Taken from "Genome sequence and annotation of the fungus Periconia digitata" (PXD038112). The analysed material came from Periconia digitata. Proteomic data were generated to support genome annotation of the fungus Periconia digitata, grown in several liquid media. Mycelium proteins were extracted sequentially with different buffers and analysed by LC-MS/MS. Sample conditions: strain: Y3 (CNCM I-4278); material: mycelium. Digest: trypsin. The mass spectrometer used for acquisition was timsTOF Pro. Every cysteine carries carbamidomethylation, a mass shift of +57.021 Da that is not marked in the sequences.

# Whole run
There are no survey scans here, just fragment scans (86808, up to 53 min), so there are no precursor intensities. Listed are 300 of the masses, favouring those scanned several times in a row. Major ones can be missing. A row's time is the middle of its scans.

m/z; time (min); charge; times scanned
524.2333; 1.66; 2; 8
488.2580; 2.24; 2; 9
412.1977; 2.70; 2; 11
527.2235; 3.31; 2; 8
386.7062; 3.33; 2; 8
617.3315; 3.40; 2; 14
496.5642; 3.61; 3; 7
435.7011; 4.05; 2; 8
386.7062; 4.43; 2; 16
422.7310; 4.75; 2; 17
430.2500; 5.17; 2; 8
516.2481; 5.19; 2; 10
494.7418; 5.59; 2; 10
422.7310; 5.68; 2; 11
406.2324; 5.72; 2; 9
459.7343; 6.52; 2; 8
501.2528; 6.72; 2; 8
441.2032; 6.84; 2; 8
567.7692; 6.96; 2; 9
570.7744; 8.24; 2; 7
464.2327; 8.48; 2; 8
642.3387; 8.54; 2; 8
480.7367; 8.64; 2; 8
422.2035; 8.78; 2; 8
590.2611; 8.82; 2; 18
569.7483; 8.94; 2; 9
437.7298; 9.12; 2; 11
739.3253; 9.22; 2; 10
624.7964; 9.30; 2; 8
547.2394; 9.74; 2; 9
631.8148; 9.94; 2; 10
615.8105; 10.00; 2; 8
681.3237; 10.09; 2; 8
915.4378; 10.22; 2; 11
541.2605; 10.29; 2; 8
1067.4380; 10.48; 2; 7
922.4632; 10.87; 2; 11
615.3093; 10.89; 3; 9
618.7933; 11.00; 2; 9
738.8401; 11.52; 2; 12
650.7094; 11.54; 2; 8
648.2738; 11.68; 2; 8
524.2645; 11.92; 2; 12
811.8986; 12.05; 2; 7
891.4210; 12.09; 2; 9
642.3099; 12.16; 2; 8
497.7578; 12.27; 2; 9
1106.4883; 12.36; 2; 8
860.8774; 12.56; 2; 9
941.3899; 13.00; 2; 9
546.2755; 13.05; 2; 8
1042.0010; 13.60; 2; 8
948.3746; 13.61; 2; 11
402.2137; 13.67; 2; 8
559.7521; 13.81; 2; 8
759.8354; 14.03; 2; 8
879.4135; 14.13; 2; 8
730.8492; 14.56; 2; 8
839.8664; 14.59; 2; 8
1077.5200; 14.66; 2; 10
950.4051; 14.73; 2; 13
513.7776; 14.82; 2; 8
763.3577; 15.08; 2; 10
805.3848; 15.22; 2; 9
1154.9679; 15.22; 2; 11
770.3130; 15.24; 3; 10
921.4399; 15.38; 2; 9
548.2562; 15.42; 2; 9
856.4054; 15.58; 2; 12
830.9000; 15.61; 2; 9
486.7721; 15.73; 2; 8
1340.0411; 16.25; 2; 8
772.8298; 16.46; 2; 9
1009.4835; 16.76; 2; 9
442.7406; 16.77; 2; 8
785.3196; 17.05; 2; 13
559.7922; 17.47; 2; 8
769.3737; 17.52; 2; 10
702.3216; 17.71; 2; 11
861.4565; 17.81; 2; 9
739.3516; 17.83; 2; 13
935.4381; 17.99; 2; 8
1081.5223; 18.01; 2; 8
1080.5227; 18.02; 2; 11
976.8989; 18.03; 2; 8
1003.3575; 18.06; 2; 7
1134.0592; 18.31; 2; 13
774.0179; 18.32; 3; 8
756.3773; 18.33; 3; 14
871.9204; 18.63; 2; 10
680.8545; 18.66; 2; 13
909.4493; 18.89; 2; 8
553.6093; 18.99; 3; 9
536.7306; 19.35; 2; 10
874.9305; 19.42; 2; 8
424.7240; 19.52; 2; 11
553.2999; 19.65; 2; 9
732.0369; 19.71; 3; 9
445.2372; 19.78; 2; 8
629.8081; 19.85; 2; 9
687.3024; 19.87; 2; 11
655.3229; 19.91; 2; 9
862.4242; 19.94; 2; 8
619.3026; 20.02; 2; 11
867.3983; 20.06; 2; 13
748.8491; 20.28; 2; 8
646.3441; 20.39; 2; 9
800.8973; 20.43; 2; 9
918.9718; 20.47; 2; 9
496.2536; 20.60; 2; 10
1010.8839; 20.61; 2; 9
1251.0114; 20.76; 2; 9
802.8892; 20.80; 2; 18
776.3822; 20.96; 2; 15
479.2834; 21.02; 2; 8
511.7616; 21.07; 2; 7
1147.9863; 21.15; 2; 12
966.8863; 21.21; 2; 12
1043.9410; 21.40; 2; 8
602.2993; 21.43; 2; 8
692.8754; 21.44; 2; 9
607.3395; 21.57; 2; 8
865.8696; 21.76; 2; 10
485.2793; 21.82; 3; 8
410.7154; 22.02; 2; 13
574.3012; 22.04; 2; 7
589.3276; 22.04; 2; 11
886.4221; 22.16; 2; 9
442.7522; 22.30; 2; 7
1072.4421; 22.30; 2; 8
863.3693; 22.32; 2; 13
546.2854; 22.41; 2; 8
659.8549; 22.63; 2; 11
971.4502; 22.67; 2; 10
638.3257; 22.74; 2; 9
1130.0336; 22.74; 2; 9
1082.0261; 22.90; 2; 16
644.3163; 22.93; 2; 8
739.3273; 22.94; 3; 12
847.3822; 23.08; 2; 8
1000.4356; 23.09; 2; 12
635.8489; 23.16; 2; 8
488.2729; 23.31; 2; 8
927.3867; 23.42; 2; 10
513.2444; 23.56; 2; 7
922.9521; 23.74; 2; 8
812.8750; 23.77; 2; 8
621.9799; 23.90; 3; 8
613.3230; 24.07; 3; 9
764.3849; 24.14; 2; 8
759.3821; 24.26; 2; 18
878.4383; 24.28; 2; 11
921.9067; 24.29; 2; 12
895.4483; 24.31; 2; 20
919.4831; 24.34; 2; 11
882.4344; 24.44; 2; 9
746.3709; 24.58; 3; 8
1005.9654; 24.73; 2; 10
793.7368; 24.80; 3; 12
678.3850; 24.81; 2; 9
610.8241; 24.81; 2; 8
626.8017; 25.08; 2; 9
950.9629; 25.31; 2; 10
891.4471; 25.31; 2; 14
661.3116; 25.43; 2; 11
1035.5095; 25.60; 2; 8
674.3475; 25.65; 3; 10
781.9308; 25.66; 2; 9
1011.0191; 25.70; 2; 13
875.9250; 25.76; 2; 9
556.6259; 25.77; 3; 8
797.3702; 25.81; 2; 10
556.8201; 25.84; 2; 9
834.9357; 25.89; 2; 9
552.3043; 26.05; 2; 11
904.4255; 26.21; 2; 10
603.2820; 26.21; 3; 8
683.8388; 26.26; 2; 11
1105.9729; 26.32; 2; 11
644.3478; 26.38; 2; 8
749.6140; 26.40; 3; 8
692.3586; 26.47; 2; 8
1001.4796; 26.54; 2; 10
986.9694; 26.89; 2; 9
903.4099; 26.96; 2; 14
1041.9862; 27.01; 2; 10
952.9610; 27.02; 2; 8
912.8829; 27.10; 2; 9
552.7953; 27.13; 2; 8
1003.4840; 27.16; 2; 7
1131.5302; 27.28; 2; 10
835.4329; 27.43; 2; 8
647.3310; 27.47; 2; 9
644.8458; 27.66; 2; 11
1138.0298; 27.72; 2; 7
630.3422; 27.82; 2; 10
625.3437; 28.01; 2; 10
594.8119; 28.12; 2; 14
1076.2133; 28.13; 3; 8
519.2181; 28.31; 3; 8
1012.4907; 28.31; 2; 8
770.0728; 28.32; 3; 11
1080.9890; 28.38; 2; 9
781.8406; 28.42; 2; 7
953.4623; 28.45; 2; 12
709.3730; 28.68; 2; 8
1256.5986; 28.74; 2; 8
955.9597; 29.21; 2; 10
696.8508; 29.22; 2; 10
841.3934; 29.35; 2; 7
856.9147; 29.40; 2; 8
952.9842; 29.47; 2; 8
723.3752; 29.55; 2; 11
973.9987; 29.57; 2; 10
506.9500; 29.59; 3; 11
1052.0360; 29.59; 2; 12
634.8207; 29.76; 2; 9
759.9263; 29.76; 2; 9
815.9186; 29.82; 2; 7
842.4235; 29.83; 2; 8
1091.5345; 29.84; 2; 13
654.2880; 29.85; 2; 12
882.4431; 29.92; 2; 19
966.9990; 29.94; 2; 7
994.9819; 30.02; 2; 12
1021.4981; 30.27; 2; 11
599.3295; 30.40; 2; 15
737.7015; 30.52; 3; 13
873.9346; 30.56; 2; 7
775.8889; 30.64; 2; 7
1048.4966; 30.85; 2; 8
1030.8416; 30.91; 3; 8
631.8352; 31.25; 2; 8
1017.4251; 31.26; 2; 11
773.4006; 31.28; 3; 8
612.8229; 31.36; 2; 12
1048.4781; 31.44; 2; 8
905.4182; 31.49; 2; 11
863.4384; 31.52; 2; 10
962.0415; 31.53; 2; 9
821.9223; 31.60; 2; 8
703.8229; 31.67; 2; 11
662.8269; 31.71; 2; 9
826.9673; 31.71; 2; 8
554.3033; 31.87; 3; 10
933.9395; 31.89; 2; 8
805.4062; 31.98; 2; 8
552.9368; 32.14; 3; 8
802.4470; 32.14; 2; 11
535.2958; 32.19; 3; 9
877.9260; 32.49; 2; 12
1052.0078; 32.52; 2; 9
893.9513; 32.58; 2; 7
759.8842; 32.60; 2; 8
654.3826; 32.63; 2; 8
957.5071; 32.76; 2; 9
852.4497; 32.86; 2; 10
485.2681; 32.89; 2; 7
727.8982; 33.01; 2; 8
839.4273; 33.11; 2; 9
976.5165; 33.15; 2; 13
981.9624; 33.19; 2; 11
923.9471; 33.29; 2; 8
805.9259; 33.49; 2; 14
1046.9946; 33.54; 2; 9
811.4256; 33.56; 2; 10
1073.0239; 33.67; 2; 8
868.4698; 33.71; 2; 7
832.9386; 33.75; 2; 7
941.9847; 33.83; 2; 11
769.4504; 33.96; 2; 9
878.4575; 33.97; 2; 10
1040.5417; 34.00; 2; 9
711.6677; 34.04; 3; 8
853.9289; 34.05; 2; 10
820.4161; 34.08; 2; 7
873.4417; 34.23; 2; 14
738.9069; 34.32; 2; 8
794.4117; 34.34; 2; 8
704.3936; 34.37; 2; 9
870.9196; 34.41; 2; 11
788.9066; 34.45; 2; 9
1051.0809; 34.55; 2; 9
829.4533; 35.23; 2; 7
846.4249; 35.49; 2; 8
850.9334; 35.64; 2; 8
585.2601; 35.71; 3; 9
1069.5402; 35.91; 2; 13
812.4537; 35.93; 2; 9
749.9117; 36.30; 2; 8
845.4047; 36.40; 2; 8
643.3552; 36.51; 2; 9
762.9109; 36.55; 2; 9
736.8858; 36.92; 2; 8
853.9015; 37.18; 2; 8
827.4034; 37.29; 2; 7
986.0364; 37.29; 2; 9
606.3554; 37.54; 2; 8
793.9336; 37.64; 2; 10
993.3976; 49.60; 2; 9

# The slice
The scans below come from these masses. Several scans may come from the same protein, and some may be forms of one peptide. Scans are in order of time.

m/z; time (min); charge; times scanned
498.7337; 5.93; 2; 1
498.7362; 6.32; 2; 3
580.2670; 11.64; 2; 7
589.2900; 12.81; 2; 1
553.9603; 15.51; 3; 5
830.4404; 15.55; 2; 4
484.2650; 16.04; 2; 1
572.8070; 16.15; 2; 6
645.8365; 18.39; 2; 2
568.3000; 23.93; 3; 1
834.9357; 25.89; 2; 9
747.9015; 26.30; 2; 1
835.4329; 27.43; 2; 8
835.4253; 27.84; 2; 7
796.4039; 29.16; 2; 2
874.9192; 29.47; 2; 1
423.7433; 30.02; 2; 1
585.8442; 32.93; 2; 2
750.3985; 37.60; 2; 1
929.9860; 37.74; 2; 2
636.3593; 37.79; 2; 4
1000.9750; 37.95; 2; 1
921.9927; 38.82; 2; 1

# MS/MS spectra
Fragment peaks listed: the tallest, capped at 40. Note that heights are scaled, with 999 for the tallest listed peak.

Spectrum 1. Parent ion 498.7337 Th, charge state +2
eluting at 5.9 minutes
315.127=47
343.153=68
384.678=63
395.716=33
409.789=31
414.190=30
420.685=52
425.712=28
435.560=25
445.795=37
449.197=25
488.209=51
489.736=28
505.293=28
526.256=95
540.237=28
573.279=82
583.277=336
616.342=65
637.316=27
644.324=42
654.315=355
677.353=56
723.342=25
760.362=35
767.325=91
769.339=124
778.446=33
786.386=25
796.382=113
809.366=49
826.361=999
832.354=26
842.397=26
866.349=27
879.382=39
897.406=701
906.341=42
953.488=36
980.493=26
Call: VAGDAGSYTR, 99%
Source protein: FAD/NAD(P)-binding domain-containing protein (PDIGIT_LOCUS12401, A0A9W4UP32)
Annotation: y4 526.256; y5 583.277; y6 654.315; y7 769.339; y8 826.361; y9(2+) 449.197; b5 414.190; y9-H2O 879.382; b7-H2O 540.237; int. AGDA 315.127

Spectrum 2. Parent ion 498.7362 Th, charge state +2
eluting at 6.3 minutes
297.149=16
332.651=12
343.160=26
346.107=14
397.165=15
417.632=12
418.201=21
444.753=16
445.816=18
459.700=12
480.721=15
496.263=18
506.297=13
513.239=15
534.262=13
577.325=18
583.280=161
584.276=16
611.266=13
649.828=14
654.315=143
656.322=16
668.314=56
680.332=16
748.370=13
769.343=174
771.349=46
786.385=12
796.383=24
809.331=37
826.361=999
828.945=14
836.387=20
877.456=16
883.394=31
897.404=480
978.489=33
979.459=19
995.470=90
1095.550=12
Same precursor as scan 1 and at about the same time. Shared peaks include that scan's y5, y6, y7 and y8.
Call: VAGDAGSYTR, 99%
Source protein: FAD/NAD(P)-binding domain-containing protein (PDIGIT_LOCUS12401, A0A9W4UP32)
Annotation: y5 583.280; y6 654.315; y7 769.343; y8 826.361; y9 897.404; b4 343.160; y8-NH3 809.331

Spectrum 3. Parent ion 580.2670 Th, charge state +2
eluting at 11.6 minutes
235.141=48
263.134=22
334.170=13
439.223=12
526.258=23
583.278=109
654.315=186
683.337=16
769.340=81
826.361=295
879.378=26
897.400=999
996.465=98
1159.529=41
Relative to scan 2, this peptide measures about 163.06 Da heavier. Recurring here: that scan's y5, y6, y7, y8 and y9.
Call: YVAGDAGSYTR, 99%
Source protein: FAD/NAD(P)-binding domain-containing protein (PDIGIT_LOCUS12401, A0A9W4UP32)
Annotation: y3 439.223; y4 526.258; y5 583.278; y6 654.315; y7 769.340; y8 826.361; y9 897.400; y10 996.465; b2 263.134; b3 334.170; y9-H2O 879.378; a2 235.141; p 1159.529

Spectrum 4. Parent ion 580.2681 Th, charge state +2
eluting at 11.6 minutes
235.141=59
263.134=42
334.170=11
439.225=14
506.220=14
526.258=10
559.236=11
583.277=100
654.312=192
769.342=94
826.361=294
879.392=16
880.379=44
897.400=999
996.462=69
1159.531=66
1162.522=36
The same precursor as scan 3 and at about the same time. The peaks in common include that scan's y3, y4, y5, y6, y7, y8, y9 and y10.
Call: YVAGDAGSYTR, 99%
Source protein: FAD/NAD(P)-binding domain-containing protein (PDIGIT_LOCUS12401, A0A9W4UP32)
Annotation: y3 439.225; y4 526.258; y5 583.277; y6 654.312; y7 769.342; y8 826.361; y9 897.400; y10 996.462; b2 263.134; b3 334.170; b5 506.220; y9-H2O 879.392; y9-NH3 880.379; a2 235.141; p 1159.531

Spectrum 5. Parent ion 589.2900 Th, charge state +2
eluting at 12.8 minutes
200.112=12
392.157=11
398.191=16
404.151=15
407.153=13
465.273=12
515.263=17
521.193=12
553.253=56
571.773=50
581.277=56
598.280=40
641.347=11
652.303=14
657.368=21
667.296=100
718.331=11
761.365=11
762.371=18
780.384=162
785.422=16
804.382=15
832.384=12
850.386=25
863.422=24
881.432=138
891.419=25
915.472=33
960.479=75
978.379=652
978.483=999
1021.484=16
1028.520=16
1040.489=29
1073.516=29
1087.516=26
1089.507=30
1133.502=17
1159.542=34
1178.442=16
Call: AQPTLNGDAYK, 99%
Source protein: FAD/NAD(P)-binding domain-containing protein (PDIGIT_LOCUS12401, A0A9W4UP32)
Annotation: y5 553.253; y6 667.296; y7 780.384; y8 881.432; y9 978.483; y7-H2O 762.371; y8-H2O 863.422; y9-H2O 960.479; y10-NH3 1089.507; int. GDAY 407.153; int. PTLNGD 598.280

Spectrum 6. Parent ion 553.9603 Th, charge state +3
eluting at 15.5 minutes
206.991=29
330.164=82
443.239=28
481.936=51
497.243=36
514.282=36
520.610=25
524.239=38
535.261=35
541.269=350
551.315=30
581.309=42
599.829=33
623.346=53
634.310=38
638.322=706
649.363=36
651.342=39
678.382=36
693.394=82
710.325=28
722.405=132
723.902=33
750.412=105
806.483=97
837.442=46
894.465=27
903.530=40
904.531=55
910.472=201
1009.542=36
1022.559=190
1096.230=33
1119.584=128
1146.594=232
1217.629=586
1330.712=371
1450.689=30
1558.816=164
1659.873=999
Call: TDLIAHVSGKPPGPDR, 99%
Source protein: FAD/NAD(P)-binding domain-containing protein (PDIGIT_LOCUS12401, A0A9W4UP32)
Annotation: y5 541.269; y6 638.322; y9 910.472; y10 1009.542; y11 1146.594; y12 1217.629; y13 1330.712; y14(2+) 722.405; y14(3+) 481.936; y15 1558.816; b3 330.164; b5 514.282; b6 651.342; b7 750.412; b8 837.442; b9 894.465; b10 1022.559; y5-NH3 524.239; b12-H2O(2+) 599.829; a6 623.346; p 1659.873

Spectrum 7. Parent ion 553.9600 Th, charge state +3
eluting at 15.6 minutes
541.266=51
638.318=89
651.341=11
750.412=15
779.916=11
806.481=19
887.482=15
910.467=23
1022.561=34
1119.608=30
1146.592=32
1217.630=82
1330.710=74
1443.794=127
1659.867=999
Same precursor as scan 6 and at about the same time. Shared peaks include that scan's b7, b10, y5, y6, y9, y11, y12 and y13.
Call: TDLIAHVSGKPPGPDR, 99%
Source protein: FAD/NAD(P)-binding domain-containing protein (PDIGIT_LOCUS12401, A0A9W4UP32)
Annotation: y5 541.266; y6 638.318; y9 910.467; y11 1146.592; y12 1217.630; y13 1330.710; y14 1443.794; y15(2+) 779.916; b6 651.341; b7 750.412; b10 1022.561; b11 1119.608; p 1659.867

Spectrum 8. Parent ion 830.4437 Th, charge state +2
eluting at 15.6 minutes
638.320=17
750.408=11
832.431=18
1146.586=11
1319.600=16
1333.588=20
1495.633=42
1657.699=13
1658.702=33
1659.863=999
The same neutral mass as scan 6, in a different charge state and at about the same time. Recurring here: scan 6's b7, y6 and y11.
Call: TDLIAHVSGKPPGPDR, 60%; another sequence or form, 40%
Source protein: FAD/NAD(P)-binding domain-containing protein (PDIGIT_LOCUS12401, A0A9W4UP32), if the peptide is right
Annotation: y6 638.320; y11 1146.586; b7 750.408

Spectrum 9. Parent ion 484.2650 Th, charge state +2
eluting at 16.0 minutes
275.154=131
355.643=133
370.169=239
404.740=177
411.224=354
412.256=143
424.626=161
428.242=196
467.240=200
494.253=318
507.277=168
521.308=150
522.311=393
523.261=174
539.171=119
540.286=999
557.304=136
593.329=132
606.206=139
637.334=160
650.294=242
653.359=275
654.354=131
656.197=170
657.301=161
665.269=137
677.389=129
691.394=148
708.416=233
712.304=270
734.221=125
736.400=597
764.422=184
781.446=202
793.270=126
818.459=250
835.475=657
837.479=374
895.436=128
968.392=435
Call: WKPQPVVN, 99%
Source protein: FAD/NAD(P)-binding domain-containing protein (PDIGIT_LOCUS12401, A0A9W4UP32)
Annotation: y4 428.242; y6 653.359; y7 781.446; b4 540.286; b5 637.334; b6 736.400; b7 835.475; y4-NH3 411.224; y7-NH3 764.422; b4-NH3 523.261; b7-NH3 818.459

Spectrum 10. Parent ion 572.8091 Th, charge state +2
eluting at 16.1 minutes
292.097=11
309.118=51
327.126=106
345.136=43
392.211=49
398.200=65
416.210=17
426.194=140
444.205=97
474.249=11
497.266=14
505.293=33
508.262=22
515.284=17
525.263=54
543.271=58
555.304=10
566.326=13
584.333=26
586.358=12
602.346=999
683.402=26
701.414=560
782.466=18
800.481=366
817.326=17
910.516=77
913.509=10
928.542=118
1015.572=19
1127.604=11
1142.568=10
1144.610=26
Call: ESQVVPIGTSK, 99%
Source protein: FAD/NAD(P)-binding domain-containing protein (PDIGIT_LOCUS12401, A0A9W4UP32)
Annotation: y4 392.211; y5 505.293; y6 602.346; y7 701.414; y8 800.481; y9 928.542; y10 1015.572; b3 345.136; b4 444.205; b5 543.271; y6-H2O 584.333; y7-H2O 683.402; y8-H2O 782.466; b3-H2O 327.126; b4-H2O 426.194; b5-H2O 525.263; a4 416.210; p 1144.610

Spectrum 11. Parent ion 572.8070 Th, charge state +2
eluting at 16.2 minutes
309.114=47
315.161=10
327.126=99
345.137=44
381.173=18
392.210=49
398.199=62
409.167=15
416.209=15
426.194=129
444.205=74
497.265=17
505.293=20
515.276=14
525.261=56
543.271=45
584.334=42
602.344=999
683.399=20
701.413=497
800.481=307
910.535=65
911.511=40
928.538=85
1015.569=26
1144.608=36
The same precursor as scan 10 and at about the same time. The peaks in common include that scan's b5, y4, y5, y6, y7, y8, y9 and y10.
Call: ESQVVPIGTSK, 99%
Source protein: FAD/NAD(P)-binding domain-containing protein (PDIGIT_LOCUS12401, A0A9W4UP32)
Annotation: y4 392.210; y5 505.293; y6 602.344; y7 701.413; y8 800.481; y9 928.538; y10 1015.569; b3 345.137; b4 444.205; b5 543.271; y6-H2O 584.334; y7-H2O 683.399; y9-H2O 910.535; y9-NH3 911.511; b3-H2O 327.126; b4-H2O 426.194; b5-H2O 525.261; a4 416.209; a5 515.276; p 1144.608; int. SQV 315.161

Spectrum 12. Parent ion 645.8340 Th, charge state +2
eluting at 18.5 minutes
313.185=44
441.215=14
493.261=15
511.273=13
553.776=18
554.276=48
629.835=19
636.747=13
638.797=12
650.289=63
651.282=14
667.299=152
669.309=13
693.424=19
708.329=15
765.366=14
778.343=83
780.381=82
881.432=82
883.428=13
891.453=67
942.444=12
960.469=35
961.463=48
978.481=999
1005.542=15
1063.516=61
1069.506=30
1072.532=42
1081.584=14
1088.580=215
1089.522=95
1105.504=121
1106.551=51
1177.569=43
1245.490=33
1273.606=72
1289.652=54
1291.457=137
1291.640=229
Against scan 5, the neutral mass is about 113.09 Da heavier. Recurring here: scan 5's y6, y7, y8 and y9.
Call: LAQPTLNGDAYK, 99%
Source protein: FAD/NAD(P)-binding domain-containing protein (PDIGIT_LOCUS12401, A0A9W4UP32)
Annotation: y6 667.299; y7 780.381; y8 881.432; y8(2+) 441.215; y9 978.481; y10 1106.551; y10(2+) 553.776; y11 1177.569; b3 313.185; y9-H2O 960.469; y9-NH3 961.463; y10-NH3 1089.522

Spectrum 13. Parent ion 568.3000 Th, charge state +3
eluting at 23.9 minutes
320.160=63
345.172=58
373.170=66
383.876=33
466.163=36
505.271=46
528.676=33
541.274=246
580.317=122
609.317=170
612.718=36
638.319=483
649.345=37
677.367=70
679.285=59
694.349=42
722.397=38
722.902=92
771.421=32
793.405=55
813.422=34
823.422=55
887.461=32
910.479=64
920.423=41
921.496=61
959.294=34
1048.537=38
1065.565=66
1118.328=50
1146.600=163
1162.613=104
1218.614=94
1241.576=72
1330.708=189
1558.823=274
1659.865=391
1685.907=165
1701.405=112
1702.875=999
Compared with scan 6, this peptide measures about 43.02 Da heavier. The peaks in common include that scan's y5, y6, y9, y11, y13, y14(2+) and y15. Moved by the same mass: that scan's b6 to 694.349, b10 to 1065.565.
Call: [+43.0058]-TDLIAHVSGKPPGPDR, 80%; another sequence or form, 20%
Source protein: FAD/NAD(P)-binding domain-containing protein (PDIGIT_LOCUS12401, A0A9W4UP32), if the peptide is right
Annotation: y5 541.274; y6 638.319; y8 823.422; y9 910.479; y10(2+) 505.271; y11 1146.600; y12(2+) 609.317; y13 1330.708; y14(2+) 722.397; y15 1558.823; b3 373.170; b6 694.349; b7 793.405; b10 1065.565; b11 1162.613; b10-NH3 1048.537; a3 345.172; p 1702.875

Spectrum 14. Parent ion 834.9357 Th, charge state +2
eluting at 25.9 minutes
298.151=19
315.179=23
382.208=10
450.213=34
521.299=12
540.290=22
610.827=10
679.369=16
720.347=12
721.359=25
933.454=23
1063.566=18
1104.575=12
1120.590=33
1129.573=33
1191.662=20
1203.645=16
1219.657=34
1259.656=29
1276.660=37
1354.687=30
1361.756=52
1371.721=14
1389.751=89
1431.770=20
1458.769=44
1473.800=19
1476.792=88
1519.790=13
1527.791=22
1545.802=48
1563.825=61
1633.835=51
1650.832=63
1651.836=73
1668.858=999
Relative to scan 9, this peptide measures about 701.34 Da heavier. Shared peaks include scan 9's b4. Shifted by that mass: that scan's y4 to 1129.573 (y12 here), y6 to 1354.687 (y14 here).
Call: WKPQPVVNNGVGLSSS, 99%
Source protein: FAD/NAD(P)-binding domain-containing protein (PDIGIT_LOCUS12401, A0A9W4UP32)
Annotation: y5 450.213; y8 720.347; y10 933.454; y12 1129.573; y14 1354.687; b2 315.179; b4 540.290; b9 1063.566; b10 1120.590; b11 1219.657; b12 1276.660; b13 1389.751; b14 1476.792; b15 1563.825; b2-NH3 298.151; b12-NH3 1259.656; b13-H2O 1371.721; b14-H2O 1458.769; b15-H2O 1545.802; a11 1191.662; a13 1361.756; p 1668.858

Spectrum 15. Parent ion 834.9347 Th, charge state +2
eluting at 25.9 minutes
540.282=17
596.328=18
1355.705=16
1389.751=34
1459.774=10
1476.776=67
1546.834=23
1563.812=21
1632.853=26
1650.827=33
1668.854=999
Same precursor as scan 14 and at about the same time. Recurring here: that scan's b13, b14 and b15.
Call: WKPQPVVNNGVGLSSS, 60%; another sequence or form, 40%
Source protein: FAD/NAD(P)-binding domain-containing protein (PDIGIT_LOCUS12401, A0A9W4UP32), if the peptide is right
Annotation: b13 1389.751; b14 1476.776; b15 1563.812; b14-NH3 1459.774

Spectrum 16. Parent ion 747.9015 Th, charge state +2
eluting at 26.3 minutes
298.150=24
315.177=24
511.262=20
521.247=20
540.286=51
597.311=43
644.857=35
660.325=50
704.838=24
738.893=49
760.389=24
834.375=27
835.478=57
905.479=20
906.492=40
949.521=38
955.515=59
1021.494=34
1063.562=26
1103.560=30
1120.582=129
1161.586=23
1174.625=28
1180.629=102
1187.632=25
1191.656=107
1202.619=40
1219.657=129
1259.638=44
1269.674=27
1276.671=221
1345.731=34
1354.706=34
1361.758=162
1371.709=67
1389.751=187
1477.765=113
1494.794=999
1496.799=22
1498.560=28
Against scan 14, this peptide measures about 174.07 Da lighter. The peaks in common include scan 14's b2, b4, b9, b10, b11, b12 and b13. Moved by the same mass: scan 14's y12 to 955.515 (y10 here), y14 to 1180.629 (y12 here).
Call: WKPQPVVNNGVGLS, 99%
Source protein: FAD/NAD(P)-binding domain-containing protein (PDIGIT_LOCUS12401, A0A9W4UP32)
Annotation: y7 660.325; y10 955.515; y12 1180.629; b2 315.177; b4 540.286; b7 835.478; b8 949.521; b9 1063.562; b10 1120.582; b11 1219.657; b12 1276.671; b13 1389.751; b2-NH3 298.150; b10-NH3 1103.560; b11-NH3 1202.619; b12-NH3 1259.638; a11 1191.656; a13 1361.758; p-H2O(2+) 738.893; p 1494.794

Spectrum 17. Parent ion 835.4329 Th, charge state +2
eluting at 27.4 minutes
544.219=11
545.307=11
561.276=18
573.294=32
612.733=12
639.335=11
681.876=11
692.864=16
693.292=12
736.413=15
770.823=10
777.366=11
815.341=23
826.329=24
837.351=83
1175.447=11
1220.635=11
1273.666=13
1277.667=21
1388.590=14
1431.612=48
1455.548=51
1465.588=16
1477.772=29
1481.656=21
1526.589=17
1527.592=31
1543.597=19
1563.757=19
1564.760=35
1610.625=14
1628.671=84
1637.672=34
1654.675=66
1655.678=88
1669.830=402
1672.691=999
Relative to scan 14, this peptide measures about 0.99 Da heavier. Moved by the same mass: scan 14's b11 to 1220.635, b12 to 1277.667, b14 to 1477.772.
Call: WKPQPVVNN[+0.9840]GVGLSSS, 55%; WKPQPVVN[+0.9840]NGVGLSSS, 10%; another sequence or form, 35%
Too few site-determining ions to place the modification firmly.
Source protein: FAD/NAD(P)-binding domain-containing protein (PDIGIT_LOCUS12401, A0A9W4UP32), if the peptide is right
Annotation, taking the likeliest candidate: b6 736.413; b11 1220.635; b12 1277.667; b12(2+) 639.335; b14 1477.772

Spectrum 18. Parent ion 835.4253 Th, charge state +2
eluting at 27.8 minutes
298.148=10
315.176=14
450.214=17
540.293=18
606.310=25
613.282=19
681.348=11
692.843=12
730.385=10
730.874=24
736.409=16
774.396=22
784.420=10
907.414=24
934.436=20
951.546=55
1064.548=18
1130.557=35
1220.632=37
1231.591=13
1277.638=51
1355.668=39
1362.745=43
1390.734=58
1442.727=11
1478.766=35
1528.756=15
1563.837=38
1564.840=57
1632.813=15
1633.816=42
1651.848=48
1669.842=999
Against scan 14, this peptide measures about 0.98 Da heavier. Shared peaks include scan 14's b2, b4 and y5. Shifted by that mass: that scan's b9 to 1064.548, b11 to 1220.632, b12 to 1277.638, b13 to 1390.734, y10 to 934.436.
Call: WKPQPVVNN[+0.9840]GVGLSSS, 75%; WKPQPVVN[+0.9840]NGVGLSSS, 10%
Too few site-determining ions to place the modification firmly.
Source protein: FAD/NAD(P)-binding domain-containing protein (PDIGIT_LOCUS12401, A0A9W4UP32)
Annotation, taking the likeliest candidate: y5 450.214; y7 606.310; y10 934.436; y12 1130.557; y14 1355.668; b2 315.176; b4 540.293; b6 736.409; b9 1064.548; b11 1220.632; b12 1277.638; b13 1390.734; b2-NH3 298.148; b14-H2O(2+) 730.385; b14-NH3(2+) 730.874; b15-NH3(2+) 774.396; a13 1362.745; p 1669.842

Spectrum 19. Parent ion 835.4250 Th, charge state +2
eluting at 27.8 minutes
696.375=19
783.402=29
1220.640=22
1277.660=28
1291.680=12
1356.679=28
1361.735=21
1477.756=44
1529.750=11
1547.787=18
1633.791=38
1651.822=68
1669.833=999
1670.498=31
Call: WKPQPVVNN[+0.9840]GVGLSSS, 50%; WKPQPVVN[+0.9840]NGVGLSSS, 10%; another sequence or form, 40%
Too few site-determining ions to place the modification firmly.
Source protein: FAD/NAD(P)-binding domain-containing protein (PDIGIT_LOCUS12401, A0A9W4UP32), if the peptide is right
Annotation, taking the likeliest candidate: b11 1220.640; b12 1277.660; b14 1477.756; b15-NH3 1547.787

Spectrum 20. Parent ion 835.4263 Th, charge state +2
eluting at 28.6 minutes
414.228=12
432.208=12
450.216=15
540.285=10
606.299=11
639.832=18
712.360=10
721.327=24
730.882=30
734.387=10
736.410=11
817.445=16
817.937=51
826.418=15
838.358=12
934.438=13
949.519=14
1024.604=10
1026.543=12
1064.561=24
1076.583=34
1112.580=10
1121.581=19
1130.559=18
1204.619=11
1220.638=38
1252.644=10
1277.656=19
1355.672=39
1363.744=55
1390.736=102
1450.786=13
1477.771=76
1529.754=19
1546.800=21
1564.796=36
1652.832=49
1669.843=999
Against scan 14, the neutral mass is about 0.98 Da heavier. The peaks in common include scan 14's b4 and y5. Shifted by that mass: that scan's b10 to 1121.581, b11 to 1220.638, b12 to 1277.656, b13 to 1390.736, b14 to 1477.771.
Call: WKPQPVVNN[+0.9840]GVGLSSS, 99%
Source protein: FAD/NAD(P)-binding domain-containing protein (PDIGIT_LOCUS12401, A0A9W4UP32)
Annotation: y5 450.216; y7 606.299; y8 721.327; y10 934.438; y12 1130.559; y14 1355.672; b4 540.285; b6 736.410; b8 949.519; b10 1121.581; b11 1220.638; b12 1277.656; b13 1390.736; b14 1477.771; b15 1564.796; y5-H2O 432.208; b14-NH3(2+) 730.882; b15-H2O 1546.800; p-H2O(2+) 826.418; p 1669.843

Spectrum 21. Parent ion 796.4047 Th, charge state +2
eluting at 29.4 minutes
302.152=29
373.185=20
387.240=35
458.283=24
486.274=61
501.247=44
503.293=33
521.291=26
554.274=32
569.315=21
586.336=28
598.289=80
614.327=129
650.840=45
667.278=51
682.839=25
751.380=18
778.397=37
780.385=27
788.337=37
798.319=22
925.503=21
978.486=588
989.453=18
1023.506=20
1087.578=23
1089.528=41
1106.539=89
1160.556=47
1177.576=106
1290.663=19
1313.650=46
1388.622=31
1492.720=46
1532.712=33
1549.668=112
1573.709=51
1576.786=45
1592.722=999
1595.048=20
Compared with scan 12, this peptide measures about 301.14 Da heavier. Shared peaks include scan 12's y7, y9, y10 and y11. Moved by the same mass: scan 12's b3 to 614.327 (b6 here).
Call: LGMLAQPTLNGDAYK, 90%
Source protein: FAD/NAD(P)-binding domain-containing protein (PDIGIT_LOCUS12401, A0A9W4UP32)
Annotation: y7 780.385; y9 978.486; y10 1106.539; y11 1177.576; y12 1290.663; b3 302.152; b5 486.274; b6 614.327; b9 925.503; y10-NH3 1089.528; y11-NH3 1160.556; a6 586.336

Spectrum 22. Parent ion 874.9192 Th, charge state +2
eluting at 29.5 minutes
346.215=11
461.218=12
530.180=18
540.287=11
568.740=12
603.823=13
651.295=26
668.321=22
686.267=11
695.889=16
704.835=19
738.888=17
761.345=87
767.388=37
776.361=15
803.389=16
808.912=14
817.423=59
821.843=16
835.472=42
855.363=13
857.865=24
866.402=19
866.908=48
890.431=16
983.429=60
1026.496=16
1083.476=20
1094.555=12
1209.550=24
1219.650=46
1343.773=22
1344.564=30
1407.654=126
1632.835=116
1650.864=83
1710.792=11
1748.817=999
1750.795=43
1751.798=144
Call: WKPQPVVNNGVGLSS[+79.9663]S, 35%; WKPQPVVNNGVGLSSS[+79.9663], 30%; WKPQPVVNNGVGLS[+79.9663]SS, 10%; another sequence or form, 25%
Too few site-determining ions to place the modification firmly.
Source protein: FAD/NAD(P)-binding domain-containing protein (PDIGIT_LOCUS12401, A0A9W4UP32), if the peptide is right
Annotation, taking the likeliest candidate: y5 530.180; y7 686.267; y12 1209.550; b4 540.287; b7 835.472; b11 1219.650; b14(2+) 738.888; p-NH3(2+) 866.402; p 1748.817

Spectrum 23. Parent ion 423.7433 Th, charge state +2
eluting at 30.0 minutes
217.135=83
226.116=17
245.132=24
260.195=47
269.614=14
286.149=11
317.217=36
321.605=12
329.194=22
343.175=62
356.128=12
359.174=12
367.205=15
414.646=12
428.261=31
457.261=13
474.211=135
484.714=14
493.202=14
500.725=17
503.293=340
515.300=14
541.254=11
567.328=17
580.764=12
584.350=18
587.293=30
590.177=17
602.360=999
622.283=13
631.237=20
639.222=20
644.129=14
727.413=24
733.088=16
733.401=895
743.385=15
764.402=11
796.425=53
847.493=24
Call: LMVWGIK, 99%
Source protein: FAD/NAD(P)-binding domain-containing protein (PDIGIT_LOCUS12401, A0A9W4UP32)
Annotation: y2 260.195; y3 317.217; y4 503.293; y5 602.360; y6 733.401; y6(2+) 367.205; b2 245.132; b5 587.293; a2 217.135; int. VWG 343.175; int. MVWG 474.211

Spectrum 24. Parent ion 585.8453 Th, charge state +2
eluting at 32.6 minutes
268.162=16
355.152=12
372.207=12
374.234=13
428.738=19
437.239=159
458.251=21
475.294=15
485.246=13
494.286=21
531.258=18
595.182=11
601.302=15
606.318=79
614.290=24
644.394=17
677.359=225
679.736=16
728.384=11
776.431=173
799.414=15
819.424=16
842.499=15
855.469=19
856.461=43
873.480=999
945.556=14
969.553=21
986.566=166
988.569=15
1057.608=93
Call: IALPVAMTNLK, 99%
Source protein: FAD/NAD(P)-binding domain-containing protein (PDIGIT_LOCUS12401, A0A9W4UP32)
Annotation: y3 374.234; y4 475.294; y5 606.318; y6 677.359; y7 776.431; y8 873.480; y8(2+) 437.239; y9 986.566; y10 1057.608; y4-NH3 458.251; y8-H2O 855.469; y8-NH3 856.461; y8-NH3(2+) 428.738; y9-NH3 969.553; int. PVA 268.162; int. PVAMTN 614.290

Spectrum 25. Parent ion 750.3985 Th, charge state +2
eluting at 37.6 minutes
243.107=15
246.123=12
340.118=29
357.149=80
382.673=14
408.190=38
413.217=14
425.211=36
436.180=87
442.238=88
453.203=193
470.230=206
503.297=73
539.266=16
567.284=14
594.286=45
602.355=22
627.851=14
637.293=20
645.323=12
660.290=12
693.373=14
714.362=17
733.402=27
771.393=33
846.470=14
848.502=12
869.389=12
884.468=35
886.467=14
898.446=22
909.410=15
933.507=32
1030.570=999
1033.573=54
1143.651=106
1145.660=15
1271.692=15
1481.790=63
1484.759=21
Relative to scan 23, the neutral mass is about 653.31 Da heavier. The peaks in common include that scan's y4, y5 and y6. Moved by the same mass: scan 23's b2 to 898.446 (b9 here).
Call: GGNQLPSLMVWGIK, 99%
Source protein: FAD/NAD(P)-binding domain-containing protein (PDIGIT_LOCUS12401, A0A9W4UP32)
Annotation: y4 503.297; y5 602.355; y6 733.402; y7 846.470; y8 933.507; y9 1030.570; y10 1143.651; y11 1271.692; y12(2+) 693.373; b4 357.149; b5 470.230; b6 567.284; b9 898.446; y11-NH3(2+) 627.851; b4-NH3 340.118; b5-NH3 453.203; b7-NH3 637.293; a5 442.238; int. NQ 243.107; int. PSLMVW 714.362

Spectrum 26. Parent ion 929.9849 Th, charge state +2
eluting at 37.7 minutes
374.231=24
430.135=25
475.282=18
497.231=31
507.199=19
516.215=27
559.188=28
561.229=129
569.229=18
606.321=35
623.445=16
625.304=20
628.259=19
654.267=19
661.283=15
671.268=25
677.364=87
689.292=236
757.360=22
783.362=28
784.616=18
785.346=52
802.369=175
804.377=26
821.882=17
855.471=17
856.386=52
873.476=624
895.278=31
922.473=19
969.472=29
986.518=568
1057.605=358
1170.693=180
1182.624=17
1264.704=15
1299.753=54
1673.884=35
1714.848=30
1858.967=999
Compared with scan 24, the neutral mass is about 688.28 Da heavier. The peaks in common include scan 24's y3, y4, y5, y6, y8 and y10.
Call: GGAM[+15.9949]DLQIALPVAMTNLK, 90%
Source protein: FAD/NAD(P)-binding domain-containing protein (PDIGIT_LOCUS12401, A0A9W4UP32)
Annotation: y3 374.231; y4 475.282; y5 606.321; y6 677.364; y8 873.476; y10 1057.605; y11 1170.693; y15 1673.884; b6 561.229; b7 689.292; b8 802.369; b12 1182.624; y8-H2O 855.471; b5-H2O 430.135; b6-CH4SO 497.231; b7-H2O 671.268; b8-NH3 785.346; b9-NH3 856.386; b10-NH3 969.472; p 1858.967

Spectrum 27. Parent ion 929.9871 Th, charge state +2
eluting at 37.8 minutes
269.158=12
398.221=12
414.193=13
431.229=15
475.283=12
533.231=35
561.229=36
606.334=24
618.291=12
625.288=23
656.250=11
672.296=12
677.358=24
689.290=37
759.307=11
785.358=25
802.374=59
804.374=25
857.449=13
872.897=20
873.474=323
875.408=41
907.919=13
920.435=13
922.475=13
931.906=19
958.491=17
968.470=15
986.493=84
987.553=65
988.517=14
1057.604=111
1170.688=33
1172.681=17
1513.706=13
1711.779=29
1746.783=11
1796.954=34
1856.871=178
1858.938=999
Same precursor as scan 26 and at about the same time. The peaks in common include that scan's b7, b8, y4, y5, y6, y8, y10 and y11.
Call: GGAM[+15.9949]DLQIALPVAMTNLK, 90%
Source protein: FAD/NAD(P)-binding domain-containing protein (PDIGIT_LOCUS12401, A0A9W4UP32)
Annotation: y4 475.283; y5 606.334; y6 677.358; y8 873.474; y10 1057.604; y11 1170.688; b6 561.229; b7 689.290; b8 802.374; b10 986.493; b7-CH4SO 625.288; b8-NH3 785.358; b10-H2O 968.470

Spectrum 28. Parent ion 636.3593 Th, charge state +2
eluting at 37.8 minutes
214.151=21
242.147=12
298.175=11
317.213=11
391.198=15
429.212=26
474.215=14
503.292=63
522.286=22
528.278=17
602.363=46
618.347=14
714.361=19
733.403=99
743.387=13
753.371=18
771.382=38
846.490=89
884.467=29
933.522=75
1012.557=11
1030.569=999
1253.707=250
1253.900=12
Compared with scan 25, the neutral mass is about 228.08 Da lighter. The peaks in common include that scan's y4, y5, y6, y8 and y9. Shifted by that mass: scan 25's b5 to 242.147 (b2 here).
Call: QLPSLMVWGIK, 99%
Source protein: FAD/NAD(P)-binding domain-containing protein (PDIGIT_LOCUS12401, A0A9W4UP32)
Annotation: y3 317.213; y4 503.292; y5 602.363; y6 733.403; y7 846.490; y8 933.522; y9 1030.569; b2 242.147; y9-H2O 1012.557; b5-NH3 522.286; a2 214.151; int. LPS 298.175; int. PSLM 429.212; int. MVWG 474.215; int. PSLMV 528.278; int. PSLMVW 714.361

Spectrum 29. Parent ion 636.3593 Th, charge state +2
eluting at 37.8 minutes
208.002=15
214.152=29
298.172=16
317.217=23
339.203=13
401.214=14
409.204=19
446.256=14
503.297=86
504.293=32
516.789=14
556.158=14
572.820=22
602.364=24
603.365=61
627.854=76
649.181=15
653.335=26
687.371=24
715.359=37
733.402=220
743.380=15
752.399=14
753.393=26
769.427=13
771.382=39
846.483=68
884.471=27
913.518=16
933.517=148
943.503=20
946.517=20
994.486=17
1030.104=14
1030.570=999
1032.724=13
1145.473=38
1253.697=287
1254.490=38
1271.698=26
The same precursor as scan 28 and at about the same time. The peaks in common include scan 28's y3, y4, y5, y6, y7, y8 and y9.
Call: QLPSLMVWGIK, 99%
Source protein: FAD/NAD(P)-binding domain-containing protein (PDIGIT_LOCUS12401, A0A9W4UP32)
Annotation: y3 317.217; y4 503.297; y5 602.364; y6 733.402; y7 846.483; y8 933.517; y9 1030.570; b3 339.203; b7 769.427; b4-NH3 409.204; b6-NH3 653.335; b7-NH3 752.399; a2 214.152; p-NH3(2+) 627.854

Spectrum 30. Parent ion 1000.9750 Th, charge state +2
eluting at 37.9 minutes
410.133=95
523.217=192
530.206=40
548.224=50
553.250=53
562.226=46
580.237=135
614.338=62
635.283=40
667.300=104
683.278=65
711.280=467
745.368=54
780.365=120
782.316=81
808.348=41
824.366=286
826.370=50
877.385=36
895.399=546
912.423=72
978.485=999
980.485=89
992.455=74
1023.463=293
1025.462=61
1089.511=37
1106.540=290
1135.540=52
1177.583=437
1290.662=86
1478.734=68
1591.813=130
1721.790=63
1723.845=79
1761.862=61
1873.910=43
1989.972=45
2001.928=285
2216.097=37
Compared with scan 21, this peptide measures about 409.14 Da heavier. The peaks in common include that scan's y9, y10, y11 and y12. Shifted by that mass: that scan's b3 to 711.280 (b6 here), b5 to 895.399 (b8 here), b6 to 1023.463 (b9 here).
Call: DYMLGMLAQPTLNGDAYK, 90%
Source protein: FAD/NAD(P)-binding domain-containing protein (PDIGIT_LOCUS12401, A0A9W4UP32)
Annotation: y5 553.250; y6 667.300; y9 978.485; y10 1106.540; y11 1177.583; y12 1290.662; y14 1478.734; y15 1591.813; b3 410.133; b4 523.217; b5 580.237; b6 711.280; b7 824.366; b8 895.399; b9 1023.463; y10-NH3 1089.511; b5-H2O 562.226; b8-H2O 877.385; p-NH3(2+) 992.455

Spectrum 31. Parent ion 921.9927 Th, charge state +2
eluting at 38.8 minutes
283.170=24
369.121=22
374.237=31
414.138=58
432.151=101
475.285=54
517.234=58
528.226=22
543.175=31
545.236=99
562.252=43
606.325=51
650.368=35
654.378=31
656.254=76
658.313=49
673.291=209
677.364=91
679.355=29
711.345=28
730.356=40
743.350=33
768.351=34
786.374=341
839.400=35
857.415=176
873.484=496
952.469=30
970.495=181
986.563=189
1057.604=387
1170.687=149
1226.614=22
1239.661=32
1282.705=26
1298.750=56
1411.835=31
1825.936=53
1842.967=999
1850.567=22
Compared with scan 26, this peptide measures about 15.98 Da lighter. Recurring here: that scan's y3, y4, y5, y6, y8, y10 and y11. Shifted by that mass: that scan's b6 to 545.236, b8 to 786.374.
Call: GGAMDLQIALPVAMTNLK, 99%
Source protein: FAD/NAD(P)-binding domain-containing protein (PDIGIT_LOCUS12401, A0A9W4UP32)
Annotation: y3 374.237; y4 475.285; y5 606.325; y6 677.364; y8 873.484; y9 986.563; y10 1057.604; y11 1170.687; y12 1298.750; y13 1411.835; b5 432.151; b6 545.236; b7 673.291; b8 786.374; b9 857.415; b10 970.495; b5-H2O 414.138; b9-H2O 839.400; p 1842.967

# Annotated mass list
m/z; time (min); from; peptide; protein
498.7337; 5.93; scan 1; VAGDAGSYTR; FAD/NAD(P)-binding domain-containing protein (A0A9W4UP32)
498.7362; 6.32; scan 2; VAGDAGSYTR; FAD/NAD(P)-binding domain-containing protein (A0A9W4UP32)
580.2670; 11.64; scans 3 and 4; YVAGDAGSYTR; FAD/NAD(P)-binding domain-containing protein (A0A9W4UP32)
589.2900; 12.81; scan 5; AQPTLNGDAYK; FAD/NAD(P)-binding domain-containing protein (A0A9W4UP32)
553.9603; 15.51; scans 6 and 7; TDLIAHVSGKPPGPDR; FAD/NAD(P)-binding domain-containing protein (A0A9W4UP32)
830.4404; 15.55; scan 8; TDLIAHVSGKPPGPDR (uncertain); FAD/NAD(P)-binding domain-containing protein (A0A9W4UP32), if the peptide is right
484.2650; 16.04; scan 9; WKPQPVVN; FAD/NAD(P)-binding domain-containing protein (A0A9W4UP32)
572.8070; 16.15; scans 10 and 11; ESQVVPIGTSK; FAD/NAD(P)-binding domain-containing protein (A0A9W4UP32)
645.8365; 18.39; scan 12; LAQPTLNGDAYK; FAD/NAD(P)-binding domain-containing protein (A0A9W4UP32)
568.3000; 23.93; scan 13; [+43.0058]-TDLIAHVSGKPPGPDR (uncertain); FAD/NAD(P)-binding domain-containing protein (A0A9W4UP32), if the peptide is right
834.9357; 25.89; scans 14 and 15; WKPQPVVNNGVGLSSS; FAD/NAD(P)-binding domain-containing protein (A0A9W4UP32)
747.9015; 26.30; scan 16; WKPQPVVNNGVGLS; FAD/NAD(P)-binding domain-containing protein (A0A9W4UP32)
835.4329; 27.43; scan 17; WKPQPVVNN[+0.9840]GVGLSSS (uncertain); FAD/NAD(P)-binding domain-containing protein (A0A9W4UP32), if the peptide is right
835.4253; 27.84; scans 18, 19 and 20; WKPQPVVNN[+0.9840]GVGLSSS; FAD/NAD(P)-binding domain-containing protein (A0A9W4UP32)
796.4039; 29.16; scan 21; LGMLAQPTLNGDAYK; FAD/NAD(P)-binding domain-containing protein (A0A9W4UP32)
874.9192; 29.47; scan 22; WKPQPVVNNGVGLSS[+79.9663]S (only a guess); FAD/NAD(P)-binding domain-containing protein (A0A9W4UP32), if the peptide is right
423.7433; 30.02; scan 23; LMVWGIK; FAD/NAD(P)-binding domain-containing protein (A0A9W4UP32)
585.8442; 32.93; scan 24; IALPVAMTNLK; FAD/NAD(P)-binding domain-containing protein (A0A9W4UP32)
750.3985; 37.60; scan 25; GGNQLPSLMVWGIK; FAD/NAD(P)-binding domain-containing protein (A0A9W4UP32)
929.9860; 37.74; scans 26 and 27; GGAM[+15.9949]DLQIALPVAMTNLK; FAD/NAD(P)-binding domain-containing protein (A0A9W4UP32)
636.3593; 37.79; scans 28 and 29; QLPSLMVWGIK; FAD/NAD(P)-binding domain-containing protein (A0A9W4UP32)
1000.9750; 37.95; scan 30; DYMLGMLAQPTLNGDAYK; FAD/NAD(P)-binding domain-containing protein (A0A9W4UP32)
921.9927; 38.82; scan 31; GGAMDLQIALPVAMTNLK; FAD/NAD(P)-binding domain-containing protein (A0A9W4UP32)

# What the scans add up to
- Scans 1, 2, 3, 4, 5, 6, 7, 9, 10, 11, 12, 14, 16, 18, 20, 21, 23, 24, 25, 26, 27, 28, 29, 30 and 31: 16 peptides of FAD/NAD(P)-binding domain-containing protein (PDIGIT_LOCUS12401, A0A9W4UP32). These scans cover residues 302-346, 354-364, 370-383, 386-403 and 408-423 of its 423 residues. Scans 8, 13, 15, 17, 19 and 22 may belong here too.